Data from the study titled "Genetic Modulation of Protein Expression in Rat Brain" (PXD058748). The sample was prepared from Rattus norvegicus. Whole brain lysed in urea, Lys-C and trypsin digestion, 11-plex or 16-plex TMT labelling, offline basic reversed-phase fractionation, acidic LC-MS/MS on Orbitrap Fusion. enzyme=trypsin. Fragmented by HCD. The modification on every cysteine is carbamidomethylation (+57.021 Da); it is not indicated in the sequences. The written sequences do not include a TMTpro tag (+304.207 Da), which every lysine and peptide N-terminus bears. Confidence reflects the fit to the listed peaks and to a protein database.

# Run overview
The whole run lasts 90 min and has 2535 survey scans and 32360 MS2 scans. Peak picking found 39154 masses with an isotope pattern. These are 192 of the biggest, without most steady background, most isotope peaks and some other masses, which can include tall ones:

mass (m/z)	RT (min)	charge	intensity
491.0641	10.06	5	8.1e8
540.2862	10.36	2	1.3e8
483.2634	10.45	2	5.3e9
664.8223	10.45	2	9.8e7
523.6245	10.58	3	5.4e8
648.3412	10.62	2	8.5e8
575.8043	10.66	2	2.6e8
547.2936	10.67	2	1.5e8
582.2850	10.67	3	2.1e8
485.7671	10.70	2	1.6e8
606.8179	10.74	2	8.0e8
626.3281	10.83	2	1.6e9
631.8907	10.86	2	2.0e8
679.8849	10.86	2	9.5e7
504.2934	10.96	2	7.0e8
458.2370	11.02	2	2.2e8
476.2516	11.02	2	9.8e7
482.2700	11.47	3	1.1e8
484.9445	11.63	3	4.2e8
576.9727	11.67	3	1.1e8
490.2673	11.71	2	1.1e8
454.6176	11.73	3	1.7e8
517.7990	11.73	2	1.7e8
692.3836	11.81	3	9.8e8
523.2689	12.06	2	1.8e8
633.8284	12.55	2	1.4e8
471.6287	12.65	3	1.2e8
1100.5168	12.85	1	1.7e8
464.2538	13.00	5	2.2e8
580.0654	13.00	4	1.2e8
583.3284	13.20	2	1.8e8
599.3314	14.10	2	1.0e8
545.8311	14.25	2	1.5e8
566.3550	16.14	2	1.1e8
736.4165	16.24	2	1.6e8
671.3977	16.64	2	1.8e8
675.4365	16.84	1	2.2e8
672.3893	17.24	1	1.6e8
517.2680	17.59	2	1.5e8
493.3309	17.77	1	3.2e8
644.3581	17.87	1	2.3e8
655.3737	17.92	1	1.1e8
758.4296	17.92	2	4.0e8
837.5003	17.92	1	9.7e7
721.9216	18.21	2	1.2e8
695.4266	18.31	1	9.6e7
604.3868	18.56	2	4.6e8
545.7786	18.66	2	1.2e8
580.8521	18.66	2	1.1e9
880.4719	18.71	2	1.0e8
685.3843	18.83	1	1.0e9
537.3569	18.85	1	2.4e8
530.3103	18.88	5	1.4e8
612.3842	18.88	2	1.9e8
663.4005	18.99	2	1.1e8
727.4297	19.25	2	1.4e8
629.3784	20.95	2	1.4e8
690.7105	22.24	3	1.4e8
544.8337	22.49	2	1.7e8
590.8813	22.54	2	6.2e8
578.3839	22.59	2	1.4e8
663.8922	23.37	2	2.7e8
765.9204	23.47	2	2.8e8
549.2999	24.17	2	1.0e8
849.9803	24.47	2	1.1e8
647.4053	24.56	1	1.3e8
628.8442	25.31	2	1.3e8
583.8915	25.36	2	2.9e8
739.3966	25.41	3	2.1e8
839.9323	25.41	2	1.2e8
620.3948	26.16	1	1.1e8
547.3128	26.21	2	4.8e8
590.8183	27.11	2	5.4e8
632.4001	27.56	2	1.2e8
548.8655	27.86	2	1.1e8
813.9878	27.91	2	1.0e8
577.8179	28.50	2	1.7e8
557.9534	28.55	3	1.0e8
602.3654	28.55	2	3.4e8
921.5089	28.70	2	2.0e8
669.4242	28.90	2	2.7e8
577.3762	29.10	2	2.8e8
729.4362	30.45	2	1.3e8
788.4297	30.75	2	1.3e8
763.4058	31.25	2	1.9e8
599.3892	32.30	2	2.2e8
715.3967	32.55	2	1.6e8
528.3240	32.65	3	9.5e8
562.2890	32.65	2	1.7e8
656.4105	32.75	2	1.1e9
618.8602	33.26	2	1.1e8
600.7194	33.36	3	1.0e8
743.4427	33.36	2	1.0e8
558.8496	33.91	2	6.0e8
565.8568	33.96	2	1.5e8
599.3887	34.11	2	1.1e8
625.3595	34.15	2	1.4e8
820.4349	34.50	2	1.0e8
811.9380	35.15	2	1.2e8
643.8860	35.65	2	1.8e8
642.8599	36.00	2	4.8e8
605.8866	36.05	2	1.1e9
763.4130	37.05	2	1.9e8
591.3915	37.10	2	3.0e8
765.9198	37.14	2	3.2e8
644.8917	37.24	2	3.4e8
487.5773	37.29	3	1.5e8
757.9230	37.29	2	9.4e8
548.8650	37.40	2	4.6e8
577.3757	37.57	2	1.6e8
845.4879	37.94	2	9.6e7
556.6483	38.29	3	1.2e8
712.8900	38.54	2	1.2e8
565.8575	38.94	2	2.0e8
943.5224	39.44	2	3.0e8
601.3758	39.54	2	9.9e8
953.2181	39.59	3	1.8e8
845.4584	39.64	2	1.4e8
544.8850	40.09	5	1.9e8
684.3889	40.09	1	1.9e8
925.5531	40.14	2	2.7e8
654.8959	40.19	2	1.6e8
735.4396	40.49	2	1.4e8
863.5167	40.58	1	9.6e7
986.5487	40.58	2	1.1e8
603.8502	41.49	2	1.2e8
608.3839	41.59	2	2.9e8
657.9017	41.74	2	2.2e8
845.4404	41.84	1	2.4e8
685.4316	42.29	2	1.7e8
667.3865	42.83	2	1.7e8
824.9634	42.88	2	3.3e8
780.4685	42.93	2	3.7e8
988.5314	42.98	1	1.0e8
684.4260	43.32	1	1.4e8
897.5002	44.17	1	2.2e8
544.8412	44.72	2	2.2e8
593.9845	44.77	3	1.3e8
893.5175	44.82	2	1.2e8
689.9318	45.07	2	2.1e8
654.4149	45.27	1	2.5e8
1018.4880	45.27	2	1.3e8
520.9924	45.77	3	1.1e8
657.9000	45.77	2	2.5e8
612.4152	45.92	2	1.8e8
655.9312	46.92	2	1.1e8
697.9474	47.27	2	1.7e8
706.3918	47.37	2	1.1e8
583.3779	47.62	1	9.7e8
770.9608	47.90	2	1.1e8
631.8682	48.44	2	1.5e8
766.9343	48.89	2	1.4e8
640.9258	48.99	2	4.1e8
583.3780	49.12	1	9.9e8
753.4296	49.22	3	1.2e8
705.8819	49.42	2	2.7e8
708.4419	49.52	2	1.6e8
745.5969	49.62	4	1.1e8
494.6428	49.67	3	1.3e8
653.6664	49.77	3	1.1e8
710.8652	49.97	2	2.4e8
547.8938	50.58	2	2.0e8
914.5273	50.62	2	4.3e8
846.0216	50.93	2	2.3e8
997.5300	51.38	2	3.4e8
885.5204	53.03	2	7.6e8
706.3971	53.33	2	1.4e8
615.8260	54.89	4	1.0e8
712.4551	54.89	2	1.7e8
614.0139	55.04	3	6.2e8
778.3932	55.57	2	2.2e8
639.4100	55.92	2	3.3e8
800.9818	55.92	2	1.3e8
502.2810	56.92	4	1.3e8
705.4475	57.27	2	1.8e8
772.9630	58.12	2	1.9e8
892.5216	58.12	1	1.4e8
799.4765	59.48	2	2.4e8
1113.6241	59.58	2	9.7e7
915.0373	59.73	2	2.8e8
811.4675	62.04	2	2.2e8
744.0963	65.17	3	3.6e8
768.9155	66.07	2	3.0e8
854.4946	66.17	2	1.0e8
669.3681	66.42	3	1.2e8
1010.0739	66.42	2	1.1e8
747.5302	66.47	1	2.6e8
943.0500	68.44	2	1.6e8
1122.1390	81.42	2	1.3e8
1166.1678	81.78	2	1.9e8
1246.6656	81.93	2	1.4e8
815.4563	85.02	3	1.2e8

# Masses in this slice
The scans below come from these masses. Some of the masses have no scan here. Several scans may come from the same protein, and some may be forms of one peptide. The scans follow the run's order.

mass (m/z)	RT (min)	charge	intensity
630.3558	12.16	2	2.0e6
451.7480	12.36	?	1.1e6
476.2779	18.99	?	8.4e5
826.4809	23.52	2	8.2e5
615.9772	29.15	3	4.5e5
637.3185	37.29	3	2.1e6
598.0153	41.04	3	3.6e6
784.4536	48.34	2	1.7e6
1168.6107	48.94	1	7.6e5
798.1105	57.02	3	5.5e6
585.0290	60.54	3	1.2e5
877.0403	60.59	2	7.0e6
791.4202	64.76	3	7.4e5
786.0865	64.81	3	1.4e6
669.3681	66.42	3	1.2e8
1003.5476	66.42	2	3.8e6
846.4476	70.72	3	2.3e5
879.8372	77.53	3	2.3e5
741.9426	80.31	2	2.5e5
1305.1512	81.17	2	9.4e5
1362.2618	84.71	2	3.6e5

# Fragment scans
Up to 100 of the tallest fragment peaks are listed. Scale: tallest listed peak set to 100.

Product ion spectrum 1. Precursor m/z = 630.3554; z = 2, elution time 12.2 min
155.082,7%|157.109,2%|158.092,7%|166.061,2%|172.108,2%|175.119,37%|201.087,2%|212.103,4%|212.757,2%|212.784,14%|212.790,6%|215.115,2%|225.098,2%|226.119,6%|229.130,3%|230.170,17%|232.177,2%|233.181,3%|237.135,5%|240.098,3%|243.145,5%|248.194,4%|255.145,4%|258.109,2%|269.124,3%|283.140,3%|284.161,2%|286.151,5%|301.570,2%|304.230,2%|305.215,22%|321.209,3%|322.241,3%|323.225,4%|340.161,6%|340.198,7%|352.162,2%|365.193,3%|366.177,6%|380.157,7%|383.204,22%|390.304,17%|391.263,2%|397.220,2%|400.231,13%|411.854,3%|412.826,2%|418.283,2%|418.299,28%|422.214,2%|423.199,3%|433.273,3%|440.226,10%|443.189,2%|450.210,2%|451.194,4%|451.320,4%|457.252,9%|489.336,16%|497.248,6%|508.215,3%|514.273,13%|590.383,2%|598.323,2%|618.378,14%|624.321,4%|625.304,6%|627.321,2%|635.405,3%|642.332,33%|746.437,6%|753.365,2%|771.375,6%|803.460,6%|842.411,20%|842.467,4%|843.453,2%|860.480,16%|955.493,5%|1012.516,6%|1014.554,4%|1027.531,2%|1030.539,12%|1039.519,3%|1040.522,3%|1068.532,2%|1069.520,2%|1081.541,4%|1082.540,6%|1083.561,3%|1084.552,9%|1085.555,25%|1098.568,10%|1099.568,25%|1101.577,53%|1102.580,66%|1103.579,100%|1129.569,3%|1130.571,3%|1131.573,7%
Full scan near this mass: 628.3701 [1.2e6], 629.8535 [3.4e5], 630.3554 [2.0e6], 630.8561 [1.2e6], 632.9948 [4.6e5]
Interpretation: LAEQGGPGAR (near certain)
Protein: threonine--tRNA ligase (Tars3, A0A8I6AAW1)
Peak labels: y1 = 175.119; y4 = 400.231; y5 = 457.252; y5^2 = 229.130; y6 = 514.273; y7 = 642.332; y8 = 771.375; y9 = 842.411; b1 = 418.299; b2 = 489.336; b3 = 618.378; b4 = 746.437; b5 = 803.460; b6 = 860.480; b8 = 1014.554; y1-H2O = 157.109; y1-NH3 = 158.092; y3-NH3 = 286.151; y4-NH3 = 383.204; y5-NH3 = 440.226; y6-NH3 = 497.248; y7-NH3 = 625.304; y8-H2O = 753.365; b6-H2O = 842.467; b6-NH3 = 843.453; a1 = 390.304; a3 = 590.383; int(GGP) = 212.103; int(PGA) = 226.119; int(GGPG) = 269.124; int(GPGA) = 283.140; int(QGGP) = 340.161; intact tag = 305.215

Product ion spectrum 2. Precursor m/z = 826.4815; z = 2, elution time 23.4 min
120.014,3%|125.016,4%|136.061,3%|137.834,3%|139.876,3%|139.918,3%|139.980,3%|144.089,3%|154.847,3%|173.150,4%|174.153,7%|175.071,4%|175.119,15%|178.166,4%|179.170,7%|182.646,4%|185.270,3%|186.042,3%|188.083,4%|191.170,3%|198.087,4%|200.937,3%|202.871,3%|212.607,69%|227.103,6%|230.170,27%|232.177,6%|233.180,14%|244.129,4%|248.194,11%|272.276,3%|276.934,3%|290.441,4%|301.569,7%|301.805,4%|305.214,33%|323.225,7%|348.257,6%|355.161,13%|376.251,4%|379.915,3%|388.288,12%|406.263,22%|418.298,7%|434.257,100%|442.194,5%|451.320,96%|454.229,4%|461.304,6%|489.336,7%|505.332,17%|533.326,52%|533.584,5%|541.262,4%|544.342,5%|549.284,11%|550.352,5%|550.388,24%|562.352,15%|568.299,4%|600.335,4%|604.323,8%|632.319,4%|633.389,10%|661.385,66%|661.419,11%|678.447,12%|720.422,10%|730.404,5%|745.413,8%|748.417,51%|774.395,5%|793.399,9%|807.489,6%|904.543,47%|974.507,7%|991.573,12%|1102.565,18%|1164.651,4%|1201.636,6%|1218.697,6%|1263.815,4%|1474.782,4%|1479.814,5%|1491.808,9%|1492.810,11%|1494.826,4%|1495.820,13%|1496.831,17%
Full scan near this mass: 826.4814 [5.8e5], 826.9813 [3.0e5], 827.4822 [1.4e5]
Interpretation: EVQSPEQVK (near certain)
Protein: Mitochondrial fission regulator (Q7TP73)
Peak labels: y1 = 451.320; y2 = 550.388; y3 = 678.447; y4 = 807.489; y5 = 904.543; y6 = 991.573; y8 = 1218.697; b1 = 434.257; b2 = 533.326; b3 = 661.385; b4 = 748.417; b6 = 974.507; b7 = 1102.565; b8 = 1201.636; y3-NH3 = 661.419; b4-H2O = 730.404; a1 = 406.263; a2 = 505.332; a3 = 633.389; a4 = 720.422; int(PE) = 227.103; int(PEQ) = 355.161; int(QSPE) = 442.194; int(PEQV) = 454.229; intact tag = 305.214

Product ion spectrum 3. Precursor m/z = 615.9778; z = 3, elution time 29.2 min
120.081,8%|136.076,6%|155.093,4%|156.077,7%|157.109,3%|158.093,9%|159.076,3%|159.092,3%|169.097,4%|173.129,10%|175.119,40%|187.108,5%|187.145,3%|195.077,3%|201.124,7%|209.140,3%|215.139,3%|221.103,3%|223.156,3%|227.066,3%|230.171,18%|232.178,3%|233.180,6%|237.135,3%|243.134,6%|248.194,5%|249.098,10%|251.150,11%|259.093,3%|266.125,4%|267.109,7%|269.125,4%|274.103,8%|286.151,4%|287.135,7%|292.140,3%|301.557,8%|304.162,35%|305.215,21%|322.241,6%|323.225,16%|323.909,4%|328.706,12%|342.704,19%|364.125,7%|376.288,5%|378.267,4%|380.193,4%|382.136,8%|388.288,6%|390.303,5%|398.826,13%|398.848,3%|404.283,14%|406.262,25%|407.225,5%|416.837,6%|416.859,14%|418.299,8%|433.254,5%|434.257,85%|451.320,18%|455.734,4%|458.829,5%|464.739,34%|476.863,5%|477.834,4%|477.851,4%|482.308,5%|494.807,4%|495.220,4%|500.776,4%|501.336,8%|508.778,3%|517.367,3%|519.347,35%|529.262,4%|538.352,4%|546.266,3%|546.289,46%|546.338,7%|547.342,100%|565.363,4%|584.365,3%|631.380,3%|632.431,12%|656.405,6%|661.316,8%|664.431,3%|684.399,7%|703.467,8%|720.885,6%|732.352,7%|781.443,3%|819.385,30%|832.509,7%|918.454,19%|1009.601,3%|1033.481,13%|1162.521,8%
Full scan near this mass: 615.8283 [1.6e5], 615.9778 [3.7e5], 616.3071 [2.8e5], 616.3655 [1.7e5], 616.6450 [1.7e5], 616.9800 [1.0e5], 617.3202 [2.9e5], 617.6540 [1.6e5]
Interpretation: ELHEDVSADLEER (near certain)
Protein: Gem-associated protein 5 (Gemin5, D3ZGD0)
Peak labels: y1 = 175.119; y2 = 304.162; y4 = 546.289; y5 = 661.316; y6 = 732.352; y7 = 819.385; y8 = 918.454; y9 = 1033.481; y10 = 1162.521; b1 = 434.257; b2 = 547.342; b3 = 684.399; b3^2 = 342.704; b4^2 = 407.225; b5^2 = 464.739; y1-H2O = 157.109; y1-NH3 = 158.093; y2-H2O = 286.151; y2-NH3 = 287.135; y4-NH3 = 529.262; b5-H2O^2 = 455.734; a1 = 406.262; a2 = 519.347; a3 = 656.405; int(SA) = 159.076; int(VS-H2O) = 169.097; int(VS) = 187.108; int(LE-CO) = 215.139; int(LH-CO) = 223.156; int(LE) = 243.134; int(HE-H2O) = 249.098; int(LH) = 251.150; int(EE) = 259.093; int(HE) = 267.109; int(SAD) = 274.103; int(HED-H2O) = 364.125; int(LHE) = 380.193; int(HED) = 382.136; int(LHED) = 495.220; intact tag = 305.215

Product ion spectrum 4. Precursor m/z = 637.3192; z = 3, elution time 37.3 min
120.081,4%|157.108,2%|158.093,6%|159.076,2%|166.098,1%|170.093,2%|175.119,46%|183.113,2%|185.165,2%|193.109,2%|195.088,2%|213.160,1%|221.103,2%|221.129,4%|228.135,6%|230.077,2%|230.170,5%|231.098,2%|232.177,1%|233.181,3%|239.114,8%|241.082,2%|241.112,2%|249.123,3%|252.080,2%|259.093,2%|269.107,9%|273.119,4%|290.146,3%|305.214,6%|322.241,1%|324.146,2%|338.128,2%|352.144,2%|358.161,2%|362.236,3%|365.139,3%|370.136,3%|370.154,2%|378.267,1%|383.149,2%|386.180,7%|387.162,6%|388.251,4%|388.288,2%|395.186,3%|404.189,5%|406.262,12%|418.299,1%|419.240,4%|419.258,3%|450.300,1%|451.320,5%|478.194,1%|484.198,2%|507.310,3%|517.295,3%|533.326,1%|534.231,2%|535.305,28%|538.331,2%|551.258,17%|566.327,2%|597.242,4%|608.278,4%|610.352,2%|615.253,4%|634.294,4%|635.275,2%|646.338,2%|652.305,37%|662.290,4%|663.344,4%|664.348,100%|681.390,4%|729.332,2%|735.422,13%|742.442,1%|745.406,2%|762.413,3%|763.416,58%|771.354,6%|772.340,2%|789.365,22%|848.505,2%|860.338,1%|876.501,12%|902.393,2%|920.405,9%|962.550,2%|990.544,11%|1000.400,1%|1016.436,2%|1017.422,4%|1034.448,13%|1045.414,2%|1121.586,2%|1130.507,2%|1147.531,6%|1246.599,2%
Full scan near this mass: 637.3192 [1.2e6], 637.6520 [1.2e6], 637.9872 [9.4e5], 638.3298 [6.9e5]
Interpretation: TEEVINMHTFNDR (near certain)
Protein: Glutamate receptor ionotropic, kainate 2 (Grik2, P42260)
Peak labels: y1 = 175.119; y2 = 290.146; y3 = 404.189; y4 = 551.258; y5 = 652.305; y6 = 789.365; y6^2 = 395.186; y7 = 920.405; y8 = 1034.448; y9 = 1147.531; y10 = 1246.599; b1 = 406.262; b2 = 535.305; b3 = 664.348; b4 = 763.416; b5 = 876.501; b6 = 990.544; b7 = 1121.586; y1-H2O = 157.108; y1-NH3 = 158.093; y2-NH3 = 273.119; y3-H2O = 386.180; y3-NH3 = 387.162; y4-NH3 = 534.231; y5-H2O = 634.294; y5-NH3 = 635.275; y6-H2O = 771.354; y6-NH3 = 772.340; y7-H2O = 902.393; y8-H2O = 1016.436; y8-NH3 = 1017.422; y9-NH3 = 1130.507; b2-H2O = 517.295; b3-H2O = 646.338; b4-H2O = 745.406; a1 = 378.267; a2 = 507.310; a4 = 735.422; a5 = 848.505; a6 = 962.550; int(VI-CO) = 185.165; int(VI) = 213.160; int(HT-H2O) = 221.103; int(TF-CO) = 221.129; int(IN) = 228.135; int(ND) = 230.077; int(EE-CO) = 231.098; int(HT) = 239.114; int(EE-H2O) = 241.082; int(MH-CO) = 241.112; int(TF) = 249.123; int(EE) = 259.093; int(MH) = 269.107; int(MHT-H2O) = 352.144; int(EEV) = 358.161; int(MHT) = 370.154; int(NMH) = 383.149; int(TFND) = 478.194; int(NMHT) = 484.198; imm(F) = 120.081; intact tag = 305.214

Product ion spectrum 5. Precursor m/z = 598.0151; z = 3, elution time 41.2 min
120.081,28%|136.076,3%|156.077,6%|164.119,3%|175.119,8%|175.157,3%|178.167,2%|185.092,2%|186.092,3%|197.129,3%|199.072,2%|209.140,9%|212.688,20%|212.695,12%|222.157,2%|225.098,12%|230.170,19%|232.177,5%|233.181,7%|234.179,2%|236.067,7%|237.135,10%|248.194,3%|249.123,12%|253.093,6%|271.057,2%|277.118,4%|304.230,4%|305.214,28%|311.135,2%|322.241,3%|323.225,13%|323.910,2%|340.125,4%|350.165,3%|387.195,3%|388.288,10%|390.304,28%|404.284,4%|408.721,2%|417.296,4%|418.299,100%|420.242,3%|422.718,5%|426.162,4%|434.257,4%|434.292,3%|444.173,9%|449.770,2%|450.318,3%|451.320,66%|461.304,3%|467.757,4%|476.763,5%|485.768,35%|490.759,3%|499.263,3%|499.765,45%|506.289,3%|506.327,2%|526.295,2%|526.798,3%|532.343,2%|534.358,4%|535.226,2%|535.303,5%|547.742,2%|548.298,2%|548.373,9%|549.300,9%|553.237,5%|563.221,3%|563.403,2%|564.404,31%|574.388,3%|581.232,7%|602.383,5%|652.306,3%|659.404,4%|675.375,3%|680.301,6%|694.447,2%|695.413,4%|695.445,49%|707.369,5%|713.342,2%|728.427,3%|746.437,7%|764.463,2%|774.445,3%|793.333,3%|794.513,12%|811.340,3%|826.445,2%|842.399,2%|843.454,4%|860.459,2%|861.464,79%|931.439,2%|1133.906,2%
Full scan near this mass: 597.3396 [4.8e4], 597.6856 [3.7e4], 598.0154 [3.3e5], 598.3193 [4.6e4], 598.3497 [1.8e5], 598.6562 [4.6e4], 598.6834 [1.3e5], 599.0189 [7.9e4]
Interpretation: LPSGSDHVMLK (near certain)
Protein: Neural cell adhesion molecule 1 (Ncam1, P13596)
Peak labels: y1 = 451.320; y2 = 564.404; y3 = 695.445; y4 = 794.513; b1 = 418.299; b3 = 602.383; b4 = 659.404; b5 = 746.437; b6 = 861.464; b7^2 = 499.765; b8^2 = 549.300; y1-NH3 = 434.292; b5-H2O = 728.427; b6-H2O = 843.454; b7-H2O^2 = 490.759; a1 = 390.304; a3 = 574.388; int(PS) = 185.092; int(HV-CO) = 209.140; int(DH-CO) = 225.098; int(HV) = 237.135; int(DH) = 253.093; int(SDH) = 340.125; int(PSGSD) = 444.173; int(PSGSDH) = 581.232; intact tag = 305.214

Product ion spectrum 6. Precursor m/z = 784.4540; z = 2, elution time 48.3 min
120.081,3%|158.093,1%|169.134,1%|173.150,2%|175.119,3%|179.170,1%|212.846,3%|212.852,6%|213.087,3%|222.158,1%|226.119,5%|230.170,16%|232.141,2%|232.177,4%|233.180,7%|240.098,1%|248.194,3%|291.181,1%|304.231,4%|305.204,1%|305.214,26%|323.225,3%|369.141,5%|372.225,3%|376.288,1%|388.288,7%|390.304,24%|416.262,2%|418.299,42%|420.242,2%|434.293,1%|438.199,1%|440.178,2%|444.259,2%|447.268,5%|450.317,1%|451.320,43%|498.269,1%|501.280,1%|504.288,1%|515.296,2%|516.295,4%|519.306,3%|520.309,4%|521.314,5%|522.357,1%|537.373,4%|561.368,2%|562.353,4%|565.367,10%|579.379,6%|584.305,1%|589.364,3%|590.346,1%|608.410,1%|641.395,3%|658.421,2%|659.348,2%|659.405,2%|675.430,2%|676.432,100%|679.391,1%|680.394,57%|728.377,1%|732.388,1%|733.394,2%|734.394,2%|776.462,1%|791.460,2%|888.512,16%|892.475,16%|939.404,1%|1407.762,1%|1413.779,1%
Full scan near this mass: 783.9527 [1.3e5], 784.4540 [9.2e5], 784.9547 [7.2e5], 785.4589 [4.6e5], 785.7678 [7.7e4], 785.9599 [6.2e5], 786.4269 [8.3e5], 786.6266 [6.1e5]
Interpretation: LFDPDPQK (very likely)
Protein: Armadillo repeat-containing protein 8 (Armc8, F1M943)
Peak labels: y1 = 451.320; y2 = 579.379; y3 = 676.432; y4 = 791.460; y5 = 888.512; b1 = 418.299; b2 = 565.367; b3 = 680.394; b5 = 892.475; y1-NH3 = 434.293; y2-H2O = 561.368; y2-NH3 = 562.353; y3-H2O = 658.421; y3-NH3 = 659.405; a1 = 390.304; a2 = 537.373; int(DP) = 213.087; int(PQ) = 226.119; int(PDPQ) = 438.199; imm(F) = 120.081; intact tag = 305.214

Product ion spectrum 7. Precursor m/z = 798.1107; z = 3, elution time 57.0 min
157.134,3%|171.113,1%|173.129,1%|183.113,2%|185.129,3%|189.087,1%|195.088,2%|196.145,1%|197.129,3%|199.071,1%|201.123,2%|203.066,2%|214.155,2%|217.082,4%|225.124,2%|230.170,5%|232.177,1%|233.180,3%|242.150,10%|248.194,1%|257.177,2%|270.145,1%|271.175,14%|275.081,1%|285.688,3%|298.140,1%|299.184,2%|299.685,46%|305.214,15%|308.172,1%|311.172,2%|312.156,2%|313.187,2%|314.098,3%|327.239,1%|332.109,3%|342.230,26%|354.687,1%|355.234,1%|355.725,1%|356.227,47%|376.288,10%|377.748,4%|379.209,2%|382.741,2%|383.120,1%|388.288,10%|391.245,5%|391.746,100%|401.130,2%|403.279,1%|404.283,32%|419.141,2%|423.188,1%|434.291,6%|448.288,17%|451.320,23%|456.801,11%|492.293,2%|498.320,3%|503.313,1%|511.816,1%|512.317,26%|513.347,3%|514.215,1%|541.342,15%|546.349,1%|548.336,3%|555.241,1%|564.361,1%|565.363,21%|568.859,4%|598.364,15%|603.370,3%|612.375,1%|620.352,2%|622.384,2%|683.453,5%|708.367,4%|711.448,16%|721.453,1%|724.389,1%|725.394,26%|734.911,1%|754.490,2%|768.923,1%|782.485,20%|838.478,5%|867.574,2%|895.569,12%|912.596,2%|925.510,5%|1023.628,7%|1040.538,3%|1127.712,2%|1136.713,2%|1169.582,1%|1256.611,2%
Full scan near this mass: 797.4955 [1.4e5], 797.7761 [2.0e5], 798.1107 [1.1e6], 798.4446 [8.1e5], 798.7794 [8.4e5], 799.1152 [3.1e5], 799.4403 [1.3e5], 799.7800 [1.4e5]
Interpretation: VHGLALQISEDSLCNK (near certain)
Protein: Monofunctional C1-tetrahydrofolate synthase, mitochondrial (Mthfd1l, B2GUZ3)
Peak labels: y1 = 451.320; y2 = 565.363; y3 = 725.394; y4 = 838.478; y5 = 925.510; y6 = 1040.538; y7 = 1169.582; y8 = 1256.611; b1 = 404.283; b2 = 541.342; b2^2 = 271.175; b3 = 598.364; b3^2 = 299.685; b4 = 711.448; b4^2 = 356.227; b5 = 782.485; b5^2 = 391.746; b6 = 895.569; b6^2 = 448.288; b7 = 1023.628; b7^2 = 512.317; b8 = 1136.713; b8^2 = 568.859; b9^2 = 612.375; y1-NH3 = 434.291; y2-NH3 = 548.336; y3-NH3 = 708.367; y3-NH3^2 = 354.687; b5-H2O^2 = 382.741; b7-H2O^2 = 503.313; b9-H2O^2 = 603.370; b12-H2O^2 = 768.923; a1 = 376.288; a2 = 513.347; a4 = 683.453; a5 = 754.490; a6 = 867.574; int(LA-CO) = 157.134; int(GL) = 171.113; int(IS-CO) = 173.129; int(IS-H2O) = 183.113; int(LA) = 185.129; int(SE-CO) = 189.087; int(HG) = 195.088; int(SE-H2O) = 199.071; int(IS) = 201.123; int(DS) = 203.066; int(LQ-CO) = 214.155; int(SE) = 217.082; int(LQ) = 242.150; int(CN) = 275.081; int(HGL) = 308.172; int(ALQ) = 313.187; int(SED-H2O) = 314.098; int(SED) = 332.109; int(LQI) = 355.234; int(HGLA) = 379.209; int(SEDS) = 419.141; intact tag = 305.214

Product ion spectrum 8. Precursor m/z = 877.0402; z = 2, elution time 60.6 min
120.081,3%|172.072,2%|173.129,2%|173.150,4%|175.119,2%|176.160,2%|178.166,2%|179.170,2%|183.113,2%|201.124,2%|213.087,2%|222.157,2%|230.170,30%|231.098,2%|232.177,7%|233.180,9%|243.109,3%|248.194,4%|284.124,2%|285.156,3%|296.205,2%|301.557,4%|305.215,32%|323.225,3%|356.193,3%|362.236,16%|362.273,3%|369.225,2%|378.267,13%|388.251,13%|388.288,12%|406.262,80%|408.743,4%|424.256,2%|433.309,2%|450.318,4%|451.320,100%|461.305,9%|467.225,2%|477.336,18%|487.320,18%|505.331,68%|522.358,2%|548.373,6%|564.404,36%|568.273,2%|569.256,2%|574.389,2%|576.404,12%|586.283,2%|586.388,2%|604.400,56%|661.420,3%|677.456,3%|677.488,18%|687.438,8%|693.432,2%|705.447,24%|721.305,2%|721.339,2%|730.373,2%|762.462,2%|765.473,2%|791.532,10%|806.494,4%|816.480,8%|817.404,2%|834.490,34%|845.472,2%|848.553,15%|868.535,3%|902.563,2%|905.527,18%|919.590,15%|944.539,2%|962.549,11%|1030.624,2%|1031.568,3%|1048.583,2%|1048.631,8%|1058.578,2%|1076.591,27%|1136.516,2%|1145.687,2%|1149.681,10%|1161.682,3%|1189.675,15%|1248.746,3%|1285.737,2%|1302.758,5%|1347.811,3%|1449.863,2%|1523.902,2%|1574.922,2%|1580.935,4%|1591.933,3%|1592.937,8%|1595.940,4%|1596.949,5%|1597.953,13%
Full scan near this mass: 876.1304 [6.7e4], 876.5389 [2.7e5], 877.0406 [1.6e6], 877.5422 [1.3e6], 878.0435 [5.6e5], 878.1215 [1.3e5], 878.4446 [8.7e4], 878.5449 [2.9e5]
Interpretation: TVVTEAGNLLK (near certain)
Protein: Prosaposin (Psap, P10960)
Peak labels: y1 = 451.320; y2 = 564.404; y3 = 677.488; y4 = 791.532; y5 = 848.553; y6 = 919.590; y7 = 1048.631; y8 = 1149.681; y9 = 1248.746; y10 = 1347.811; b1 = 406.262; b2 = 505.331; b3 = 604.400; b4 = 705.447; b5 = 834.490; b6 = 905.527; b7 = 962.549; b8 = 1076.591; b9 = 1189.675; b10 = 1302.758; y1-H2O = 433.309; y6-NH3 = 902.563; y7-H2O = 1030.624; b2-H2O = 487.320; b3-H2O = 586.388; b4-H2O = 687.438; b5-H2O = 816.480; b7-H2O = 944.539; b8-H2O = 1058.578; b10-NH3 = 1285.737; a1 = 378.267; a2 = 477.336; a3 = 576.404; a4 = 677.456; a5 = 806.494; a9 = 1161.682; int(GN) = 172.072; int(VT-CO) = 173.129; int(VT-H2O) = 183.113; int(VT) = 201.124; int(TE-H2O) = 213.087; int(TE) = 231.098; int(AGN) = 243.109; int(GNL) = 285.156; int(AGNL) = 356.193; intact tag = 305.215

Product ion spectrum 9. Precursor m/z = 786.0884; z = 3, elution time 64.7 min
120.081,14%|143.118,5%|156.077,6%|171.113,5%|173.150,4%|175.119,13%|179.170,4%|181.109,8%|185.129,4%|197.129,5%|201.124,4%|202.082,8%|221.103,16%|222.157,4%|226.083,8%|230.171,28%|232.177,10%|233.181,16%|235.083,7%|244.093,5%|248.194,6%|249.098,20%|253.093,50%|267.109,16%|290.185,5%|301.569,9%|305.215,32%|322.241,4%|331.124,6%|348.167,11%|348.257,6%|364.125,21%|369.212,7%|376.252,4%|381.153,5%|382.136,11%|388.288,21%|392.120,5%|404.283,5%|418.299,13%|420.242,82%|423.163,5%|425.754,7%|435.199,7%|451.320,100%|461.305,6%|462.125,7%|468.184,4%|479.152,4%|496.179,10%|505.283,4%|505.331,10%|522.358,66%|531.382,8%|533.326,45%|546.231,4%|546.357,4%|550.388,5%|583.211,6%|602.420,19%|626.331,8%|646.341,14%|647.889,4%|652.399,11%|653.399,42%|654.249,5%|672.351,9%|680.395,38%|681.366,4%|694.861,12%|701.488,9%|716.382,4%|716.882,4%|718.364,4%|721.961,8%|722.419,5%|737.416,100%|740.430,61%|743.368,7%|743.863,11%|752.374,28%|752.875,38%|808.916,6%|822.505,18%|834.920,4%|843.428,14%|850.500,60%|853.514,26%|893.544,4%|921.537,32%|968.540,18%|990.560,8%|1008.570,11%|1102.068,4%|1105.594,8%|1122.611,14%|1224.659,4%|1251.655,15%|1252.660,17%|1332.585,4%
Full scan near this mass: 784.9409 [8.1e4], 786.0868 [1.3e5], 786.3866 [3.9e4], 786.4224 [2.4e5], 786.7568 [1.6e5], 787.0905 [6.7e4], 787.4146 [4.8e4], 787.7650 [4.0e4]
Interpretation: DLFGLASNEHDLSMAK (near certain)
Protein: DCC-interacting protein 13-beta (Appl2, B4F779)
Peak labels: y1 = 451.320; y2 = 522.358; y3 = 653.399; y4 = 740.430; y5 = 853.514; y6 = 968.540; y7 = 1105.594; y10^2 = 718.364; y15^3 = 646.341; b1 = 420.242; b2 = 533.326; b3 = 680.395; b4 = 737.416; b5 = 850.500; b6 = 921.537; b7 = 1008.570; b8 = 1122.611; b9 = 1251.655; b10^2 = 694.861; b11^2 = 752.374; b12^2 = 808.916; y4-H2O = 722.419; b7-H2O = 990.560; b11-H2O^2 = 743.368; b11-NH3^2 = 743.863; b13-H2O^2 = 843.428; a2 = 505.331; a3 = 652.399; a5 = 822.505; a6 = 893.544; int(GL-CO) = 143.118; int(GL) = 171.113; int(LA) = 185.129; int(LS) = 201.124; int(SN) = 202.082; int(NE-H2O) = 226.083; int(NE) = 244.093; int(EH-H2O) = 249.098; int(HD) = 253.093; int(EH) = 267.109; int(SNE) = 331.124; int(EHD-H2O) = 364.125; int(NEH) = 381.153; int(EHD) = 382.136; int(SNEH) = 468.184; int(NEHD) = 496.179; imm(F) = 120.081; intact tag = 305.215; b11^2 isotope = 752.875; b9 isotope = 1252.660

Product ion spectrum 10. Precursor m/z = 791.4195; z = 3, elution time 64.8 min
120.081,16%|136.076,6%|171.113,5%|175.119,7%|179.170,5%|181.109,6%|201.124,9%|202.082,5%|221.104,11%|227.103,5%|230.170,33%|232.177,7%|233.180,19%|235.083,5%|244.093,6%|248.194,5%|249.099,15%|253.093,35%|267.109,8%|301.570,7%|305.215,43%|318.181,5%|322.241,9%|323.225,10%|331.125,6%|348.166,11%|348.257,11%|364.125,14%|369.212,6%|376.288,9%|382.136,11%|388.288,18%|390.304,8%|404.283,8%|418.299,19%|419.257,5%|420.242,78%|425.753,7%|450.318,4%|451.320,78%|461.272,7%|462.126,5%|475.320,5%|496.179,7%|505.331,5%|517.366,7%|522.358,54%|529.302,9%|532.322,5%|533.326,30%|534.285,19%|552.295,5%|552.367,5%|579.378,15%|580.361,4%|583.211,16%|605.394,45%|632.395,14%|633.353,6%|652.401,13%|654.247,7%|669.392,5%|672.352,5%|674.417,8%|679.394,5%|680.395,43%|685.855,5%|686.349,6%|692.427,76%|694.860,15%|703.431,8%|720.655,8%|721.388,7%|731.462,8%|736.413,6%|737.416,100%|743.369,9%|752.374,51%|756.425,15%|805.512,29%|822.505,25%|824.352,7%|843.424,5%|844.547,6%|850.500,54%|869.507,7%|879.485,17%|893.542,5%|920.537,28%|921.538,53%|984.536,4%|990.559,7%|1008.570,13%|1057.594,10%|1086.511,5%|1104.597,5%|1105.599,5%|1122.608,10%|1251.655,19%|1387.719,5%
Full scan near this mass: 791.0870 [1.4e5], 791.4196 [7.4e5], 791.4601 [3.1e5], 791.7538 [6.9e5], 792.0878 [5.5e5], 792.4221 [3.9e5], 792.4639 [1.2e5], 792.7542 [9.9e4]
Compared with scan 9, this peptide measures about 15.99 Da heavier. Shared peaks include that scan's b6, b7, b8, b9, b10^2, b11^2, y1 and y2. Moved by the same mass: scan 9's y3 to 669.392, y4 to 756.425, y5 to 869.507, y6 to 984.536.
Interpretation: DLFGLASNEHDLSM[Oxidation]AK (near certain)
Protein: DCC-interacting protein 13-beta (Appl2, B4F779)
Peak labels: y1 = 451.320; y2 = 522.358; y3 = 669.392; y4 = 756.425; y5 = 869.507; y6 = 984.536; b1 = 420.242; b2 = 533.326; b3 = 680.395; b4 = 737.416; b5 = 850.500; b6 = 921.538; b7 = 1008.570; b8 = 1122.608; b9 = 1251.655; b10^2 = 694.860; b11^2 = 752.374; y3-CH4SO = 605.394; y4-CH4SO = 692.427; y5-CH4SO = 805.512; y6-CH4SO = 920.537; y7-CH4SO = 1057.594; y7-H2O^2 = 552.295; y10-CH4SO = 1387.719; b7-H2O = 990.559; b8-H2O = 1104.597; b10-H2O^2 = 685.855; b10-NH3^2 = 686.349; b11-H2O^2 = 743.369; b13-H2O^2 = 843.424; a2 = 505.331; a3 = 652.401; a5 = 822.505; a6 = 893.542; int(GL) = 171.113; int(LS) = 201.124; int(SN) = 202.082; int(NE) = 244.093; int(EH-H2O) = 249.099; int(HD) = 253.093; int(EH) = 267.109; int(LFG) = 318.181; int(SNE) = 331.125; int(EHD-H2O) = 364.125; int(EHD) = 382.136; int(NEHD) = 496.179; imm(F) = 120.081; intact tag = 305.215; b8-H2O isotope = 1105.599

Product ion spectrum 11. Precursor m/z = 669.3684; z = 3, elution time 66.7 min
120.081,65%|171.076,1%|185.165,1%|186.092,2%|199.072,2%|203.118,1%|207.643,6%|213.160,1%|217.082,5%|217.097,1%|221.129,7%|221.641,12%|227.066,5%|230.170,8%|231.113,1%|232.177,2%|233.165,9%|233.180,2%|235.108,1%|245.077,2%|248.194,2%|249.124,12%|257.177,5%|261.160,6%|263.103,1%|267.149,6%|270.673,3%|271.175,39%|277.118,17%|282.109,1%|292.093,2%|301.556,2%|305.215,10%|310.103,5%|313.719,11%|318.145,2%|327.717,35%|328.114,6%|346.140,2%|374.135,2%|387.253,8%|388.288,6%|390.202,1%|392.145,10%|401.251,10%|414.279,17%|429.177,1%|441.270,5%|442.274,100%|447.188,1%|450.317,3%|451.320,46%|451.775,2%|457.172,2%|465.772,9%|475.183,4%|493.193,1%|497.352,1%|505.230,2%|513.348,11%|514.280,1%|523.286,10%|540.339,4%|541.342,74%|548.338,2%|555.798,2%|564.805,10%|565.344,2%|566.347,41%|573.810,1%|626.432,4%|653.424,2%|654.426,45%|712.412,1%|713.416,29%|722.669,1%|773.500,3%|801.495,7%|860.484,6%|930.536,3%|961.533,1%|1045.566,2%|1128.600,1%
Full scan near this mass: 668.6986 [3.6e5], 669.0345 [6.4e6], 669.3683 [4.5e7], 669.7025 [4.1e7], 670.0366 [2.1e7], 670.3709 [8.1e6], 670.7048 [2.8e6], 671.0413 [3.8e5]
Interpretation: HVLFEDTFFDK (near certain)
Protein: Synaptic vesicle glycoprotein 2B (Sv2b, Q63564)
Peak labels: y1 = 451.320; y2 = 566.347; y3 = 713.416; y4 = 860.484; y5 = 961.533; b1 = 442.274; b1^2 = 221.641; b2 = 541.342; b2^2 = 271.175; b3 = 654.426; b3^2 = 327.717; b4 = 801.495; b4^2 = 401.251; b5 = 930.536; b5^2 = 465.772; b6 = 1045.566; b6^2 = 523.286; b7^2 = 573.810; y2-H2O = 548.338; b6-H2O^2 = 514.280; b7-H2O = 1128.600; b7-H2O^2 = 564.805; a1 = 414.279; a2 = 513.348; a3 = 626.432; a4 = 773.500; int(VL-CO) = 185.165; int(DT-H2O) = 199.072; int(VL) = 213.160; int(DT) = 217.082; int(TF-CO) = 221.129; int(ED-H2O) = 227.066; int(TF-H2O) = 231.113; int(LF-CO) = 233.165; int(FD-CO) = 235.108; int(ED) = 245.077; int(TF) = 249.124; int(LF) = 261.160; int(FD) = 263.103; int(FE) = 277.118; int(FED-H2O) = 374.135; int(LFE) = 390.202; int(FED) = 392.145; int(FEDT) = 493.193; int(LFED) = 505.230; imm(F) = 120.081; intact tag = 305.215

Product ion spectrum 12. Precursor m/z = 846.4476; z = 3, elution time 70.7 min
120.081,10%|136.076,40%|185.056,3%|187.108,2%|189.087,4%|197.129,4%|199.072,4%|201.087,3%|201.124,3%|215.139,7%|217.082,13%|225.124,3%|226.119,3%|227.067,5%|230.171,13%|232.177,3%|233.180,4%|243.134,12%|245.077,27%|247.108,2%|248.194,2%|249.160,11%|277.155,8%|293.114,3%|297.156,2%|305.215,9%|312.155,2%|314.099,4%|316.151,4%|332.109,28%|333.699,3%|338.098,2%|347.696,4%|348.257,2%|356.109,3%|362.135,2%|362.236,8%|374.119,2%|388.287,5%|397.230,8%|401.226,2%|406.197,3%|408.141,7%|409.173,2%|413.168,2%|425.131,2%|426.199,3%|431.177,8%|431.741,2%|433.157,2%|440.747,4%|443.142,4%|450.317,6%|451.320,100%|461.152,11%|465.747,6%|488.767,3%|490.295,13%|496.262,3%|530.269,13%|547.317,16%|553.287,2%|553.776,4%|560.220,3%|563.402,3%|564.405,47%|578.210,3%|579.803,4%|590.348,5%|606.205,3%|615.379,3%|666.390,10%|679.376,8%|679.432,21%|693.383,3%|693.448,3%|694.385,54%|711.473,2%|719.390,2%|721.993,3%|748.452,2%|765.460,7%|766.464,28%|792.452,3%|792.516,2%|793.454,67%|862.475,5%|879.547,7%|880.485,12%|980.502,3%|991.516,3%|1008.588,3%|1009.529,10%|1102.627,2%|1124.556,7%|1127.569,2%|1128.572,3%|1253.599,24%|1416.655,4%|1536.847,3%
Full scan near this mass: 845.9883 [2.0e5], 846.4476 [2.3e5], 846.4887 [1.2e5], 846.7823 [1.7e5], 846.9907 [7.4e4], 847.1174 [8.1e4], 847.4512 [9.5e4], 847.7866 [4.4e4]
Interpretation: GQGFVSEDEYLEISDIK (near certain)
Protein: Opioid-binding protein/cell adhesion molecule (Opcml, P32736)
Peak labels: y1 = 451.320; y2 = 564.405; y3 = 679.432; y4 = 766.464; y5 = 879.547; y6 = 1008.588; b1 = 362.236; b2 = 490.295; b3 = 547.317; b4 = 694.385; b5 = 793.454; b6 = 880.485; b7 = 1009.529; b8 = 1124.556; b9 = 1253.599; b10 = 1416.655; y4-H2O = 748.452; b6-H2O = 862.475; b7-H2O = 991.516; a4 = 666.390; a5 = 765.460; int(VS) = 187.108; int(SE-CO) = 189.087; int(SE-H2O) = 199.072; int(IS) = 201.124; int(LE-CO) = 215.139; int(SE) = 217.082; int(LE-H2O) = 225.124; int(ED-H2O) = 227.067; int(LE) = 243.134; int(ED) = 245.077; int(YL-CO) = 249.160; int(YL) = 277.155; int(EY) = 293.114; int(SED-H2O) = 314.099; int(VSE) = 316.151; int(SED) = 332.109; int(EDE-H2O) = 356.109; int(EDE) = 374.119; int(EYL) = 406.197; int(DEY) = 408.141; int(VSED) = 431.177; int(SEDE) = 461.152; imm(F) = 120.081; imm(Y) = 136.076; intact tag = 305.215

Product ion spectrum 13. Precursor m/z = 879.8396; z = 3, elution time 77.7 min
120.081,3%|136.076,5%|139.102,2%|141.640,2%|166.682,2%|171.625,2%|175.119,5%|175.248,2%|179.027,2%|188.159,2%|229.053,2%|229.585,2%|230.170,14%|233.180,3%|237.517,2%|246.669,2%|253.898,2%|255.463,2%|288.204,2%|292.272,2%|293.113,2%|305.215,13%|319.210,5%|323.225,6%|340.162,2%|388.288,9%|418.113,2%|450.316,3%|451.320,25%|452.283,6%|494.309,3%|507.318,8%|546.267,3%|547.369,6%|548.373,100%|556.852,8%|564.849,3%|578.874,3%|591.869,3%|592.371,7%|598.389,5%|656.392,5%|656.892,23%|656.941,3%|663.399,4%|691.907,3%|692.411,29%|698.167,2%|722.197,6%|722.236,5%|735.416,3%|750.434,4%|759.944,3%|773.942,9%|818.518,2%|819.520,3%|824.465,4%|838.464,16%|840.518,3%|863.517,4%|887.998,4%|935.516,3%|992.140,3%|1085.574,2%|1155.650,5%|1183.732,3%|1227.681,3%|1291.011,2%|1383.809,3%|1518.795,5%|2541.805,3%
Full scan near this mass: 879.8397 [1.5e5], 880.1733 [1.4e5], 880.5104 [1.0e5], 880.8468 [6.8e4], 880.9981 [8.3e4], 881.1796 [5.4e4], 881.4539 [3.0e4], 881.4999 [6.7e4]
Interpretation: FKEVAEAYEVLSDPK (near certain)
Protein: DnaJ (Hsp40) homolog, subfamily B, member 4 (Dnajb4, A0A9K3Y755)
Peak labels: y1 = 451.320; y2 = 548.373; y3 = 663.399; y4 = 750.434; y5 = 863.517; b1 = 452.283; b3^2 = 507.318; b4^2 = 556.852; b5 = 1183.732; b5^2 = 592.371; b6^2 = 656.892; b7 = 1383.809; b7^2 = 692.411; b8^2 = 773.942; b9^2 = 838.464; b10^2 = 887.998; b14-NH3^2 = 1085.574; int(YE) = 293.113; imm(F) = 120.081; imm(Y) = 136.076; intact tag = 305.215

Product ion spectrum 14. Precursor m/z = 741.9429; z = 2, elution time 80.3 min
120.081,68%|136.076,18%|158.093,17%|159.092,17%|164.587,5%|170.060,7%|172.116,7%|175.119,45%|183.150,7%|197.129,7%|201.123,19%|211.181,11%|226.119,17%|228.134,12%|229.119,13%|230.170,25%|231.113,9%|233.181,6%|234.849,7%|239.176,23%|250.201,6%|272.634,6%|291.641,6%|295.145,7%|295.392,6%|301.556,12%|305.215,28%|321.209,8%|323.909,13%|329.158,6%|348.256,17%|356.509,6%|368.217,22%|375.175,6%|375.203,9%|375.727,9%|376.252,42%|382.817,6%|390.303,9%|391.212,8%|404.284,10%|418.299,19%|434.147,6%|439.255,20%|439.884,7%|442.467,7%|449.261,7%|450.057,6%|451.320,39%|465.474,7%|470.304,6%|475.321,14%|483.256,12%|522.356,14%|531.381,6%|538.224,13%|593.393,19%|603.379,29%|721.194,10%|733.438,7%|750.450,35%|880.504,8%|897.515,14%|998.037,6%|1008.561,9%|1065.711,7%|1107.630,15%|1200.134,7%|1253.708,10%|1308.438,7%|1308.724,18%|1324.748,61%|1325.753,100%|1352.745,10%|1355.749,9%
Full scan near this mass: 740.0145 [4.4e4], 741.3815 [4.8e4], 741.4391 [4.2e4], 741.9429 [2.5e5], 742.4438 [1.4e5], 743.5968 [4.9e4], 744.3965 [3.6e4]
Interpretation: AVQFFVQALR (very likely)
Protein: DnaJ homolog subfamily C member 7 (Dnajc7, A0A0G2K435)
Peak labels: y1 = 175.119; y6 = 733.438; y7 = 880.504; y8 = 1008.561; y9 = 1107.630; b1 = 376.252; b2 = 475.321; b3 = 603.379; b4 = 750.450; b5 = 897.515; y1-NH3 = 158.093; a1 = 348.256; int(VQF) = 375.203; imm(F) = 120.081; intact tag = 305.215

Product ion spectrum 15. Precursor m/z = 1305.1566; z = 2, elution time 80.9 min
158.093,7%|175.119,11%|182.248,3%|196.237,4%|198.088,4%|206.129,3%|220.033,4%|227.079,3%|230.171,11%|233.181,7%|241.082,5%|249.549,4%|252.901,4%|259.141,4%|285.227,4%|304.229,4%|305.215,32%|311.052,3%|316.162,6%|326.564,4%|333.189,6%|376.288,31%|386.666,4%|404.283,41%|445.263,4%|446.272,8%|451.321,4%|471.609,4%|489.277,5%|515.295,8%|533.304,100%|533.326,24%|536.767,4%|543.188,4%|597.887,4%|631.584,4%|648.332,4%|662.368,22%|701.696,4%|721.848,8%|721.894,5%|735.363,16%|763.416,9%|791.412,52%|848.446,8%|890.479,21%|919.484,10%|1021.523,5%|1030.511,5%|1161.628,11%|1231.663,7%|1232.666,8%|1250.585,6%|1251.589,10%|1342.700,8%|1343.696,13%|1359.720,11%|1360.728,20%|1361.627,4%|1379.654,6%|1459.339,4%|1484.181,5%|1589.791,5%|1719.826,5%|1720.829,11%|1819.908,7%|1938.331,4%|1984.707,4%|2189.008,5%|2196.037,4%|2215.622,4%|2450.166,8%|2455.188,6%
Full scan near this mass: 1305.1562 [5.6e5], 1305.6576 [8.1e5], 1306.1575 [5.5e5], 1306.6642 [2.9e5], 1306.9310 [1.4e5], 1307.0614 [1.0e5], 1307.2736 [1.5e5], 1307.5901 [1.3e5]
Interpretation: VEEEVMNDQALQALSDSLGTR (near certain)
Protein: Calpastatin (Cast, P27321)
Peak labels: y1 = 175.119; y3 = 333.189; y4 = 446.272; y5 = 533.304; y6 = 648.332; y7 = 735.363; y8 = 848.446; y9 = 919.484; y12 = 1231.663; y13 = 1359.720; y16 = 1719.826; b1 = 404.283; b2 = 533.326; b3 = 662.368; b4 = 791.412; b5 = 890.479; b6 = 1021.523; b8 = 1250.585; y1-NH3 = 158.093; y2-NH3 = 259.141; y3-NH3 = 316.162; y5-H2O = 515.295; y10-NH3 = 1030.511; y13-NH3 = 1342.700; y20-NH3 = 2189.008; b9-NH3 = 1361.627; a1 = 376.288; a4 = 763.416; intact tag = 305.215; y12 isotope = 1232.666; b8 isotope = 1251.589; y16 isotope = 1720.829

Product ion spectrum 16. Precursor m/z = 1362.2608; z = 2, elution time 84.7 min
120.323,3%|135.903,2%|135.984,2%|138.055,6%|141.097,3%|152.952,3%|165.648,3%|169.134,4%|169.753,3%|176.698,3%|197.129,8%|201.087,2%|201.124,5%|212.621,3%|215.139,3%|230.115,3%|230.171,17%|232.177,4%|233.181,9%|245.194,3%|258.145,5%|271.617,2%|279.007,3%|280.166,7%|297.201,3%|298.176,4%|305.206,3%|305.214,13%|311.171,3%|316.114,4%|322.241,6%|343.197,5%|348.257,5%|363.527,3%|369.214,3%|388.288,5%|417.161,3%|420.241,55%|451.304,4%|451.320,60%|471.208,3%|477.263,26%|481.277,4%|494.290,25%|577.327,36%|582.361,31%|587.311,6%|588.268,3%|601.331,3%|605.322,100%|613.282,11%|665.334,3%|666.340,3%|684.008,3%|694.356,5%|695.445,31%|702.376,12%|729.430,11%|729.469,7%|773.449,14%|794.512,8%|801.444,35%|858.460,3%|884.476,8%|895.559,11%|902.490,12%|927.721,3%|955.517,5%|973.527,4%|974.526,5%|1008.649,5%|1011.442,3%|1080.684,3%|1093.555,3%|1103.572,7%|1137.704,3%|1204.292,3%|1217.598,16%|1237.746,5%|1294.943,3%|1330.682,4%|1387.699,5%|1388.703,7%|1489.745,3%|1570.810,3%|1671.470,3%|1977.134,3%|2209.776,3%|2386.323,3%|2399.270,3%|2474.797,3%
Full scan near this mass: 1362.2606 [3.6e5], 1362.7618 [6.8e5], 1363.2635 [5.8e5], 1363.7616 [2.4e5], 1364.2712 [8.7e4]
Interpretation: DGQPVTAEDLGVTGALTVLMK (near certain)
Protein: Monofunctional C1-tetrahydrofolate synthase, mitochondrial (Mthfd1l, B2GUZ3)
Peak labels: y1 = 451.320; y2 = 582.361; y3 = 695.445; y4 = 794.512; y5 = 895.559; y6 = 1008.649; y9 = 1237.746; b1 = 420.241; b2 = 477.263; b3 = 605.322; b4 = 702.376; b5 = 801.444; b6 = 902.490; b7 = 973.527; b9 = 1217.598; b10 = 1330.682; b11 = 1387.699; b3-H2O = 587.311; b6-H2O = 884.476; b7-H2O = 955.517; a3 = 577.327; a5 = 773.449; int(PV-CO) = 169.134; int(PV) = 197.129; int(AE) = 201.087; int(VT) = 201.124; int(LT) = 215.139; int(TGA) = 230.115; int(GVT) = 258.145; int(PVT-H2O) = 280.166; int(PVT) = 298.176; int(AED) = 316.114; int(TGAL) = 343.197; int(PVTA) = 369.214; int(TAED) = 417.161; int(PVTAED) = 613.282; intact tag = 305.214; b7 isotope = 974.526; b11 isotope = 1388.703

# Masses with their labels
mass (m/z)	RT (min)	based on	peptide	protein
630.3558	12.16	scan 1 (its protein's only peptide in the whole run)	LAEQGGPGAR	Tars3 (rests on one peptide)
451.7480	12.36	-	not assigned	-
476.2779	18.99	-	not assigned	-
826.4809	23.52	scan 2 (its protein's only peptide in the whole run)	EVQSPEQVK	Mitochondrial fission regulator (Q7TP73) (rests on one peptide)
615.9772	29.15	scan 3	ELHEDVSADLEER	Gemin5
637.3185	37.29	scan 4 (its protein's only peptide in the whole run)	TEEVINMHTFNDR	Grik2 (rests on one peptide)
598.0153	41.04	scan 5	LPSGSDHVMLK	Ncam1
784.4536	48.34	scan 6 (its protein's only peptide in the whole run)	LFDPDPQK	Armc8 (rests on one peptide)
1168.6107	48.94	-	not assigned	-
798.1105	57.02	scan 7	VHGLALQISEDSLCNK	Mthfd1l
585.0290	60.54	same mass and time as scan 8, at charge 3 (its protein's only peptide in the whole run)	TVVTEAGNLLK	Psap (rests on one peptide)
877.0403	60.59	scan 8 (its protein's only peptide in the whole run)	TVVTEAGNLLK	Psap (rests on one peptide)
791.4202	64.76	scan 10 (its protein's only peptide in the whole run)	DLFGLASNEHDLSM[Oxidation]AK	Appl2 (rests on one peptide)
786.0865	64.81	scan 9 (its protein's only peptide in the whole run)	DLFGLASNEHDLSMAK	Appl2 (rests on one peptide)
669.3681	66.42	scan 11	HVLFEDTFFDK	Sv2b
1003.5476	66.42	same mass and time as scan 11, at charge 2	HVLFEDTFFDK	Sv2b
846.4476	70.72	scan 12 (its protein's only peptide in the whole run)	GQGFVSEDEYLEISDIK	Opcml (rests on one peptide)
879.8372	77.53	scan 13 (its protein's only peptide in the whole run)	FKEVAEAYEVLSDPK	Dnajb4 (rests on one peptide)
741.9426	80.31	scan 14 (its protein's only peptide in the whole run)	AVQFFVQALR	Dnajc7 (rests on one peptide)
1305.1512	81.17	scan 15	VEEEVMNDQALQALSDSLGTR	Cast
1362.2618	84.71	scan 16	DGQPVTAEDLGVTGALTVLMK	Mthfd1l

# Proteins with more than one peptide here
- Scans 7 and 16: 2 peptides of Monofunctional C1-tetrahydrofolate synthase, mitochondrial (Mthfd1l, B2GUZ3). These scans cover residues 152-167 and 638-658 of its 977 residues.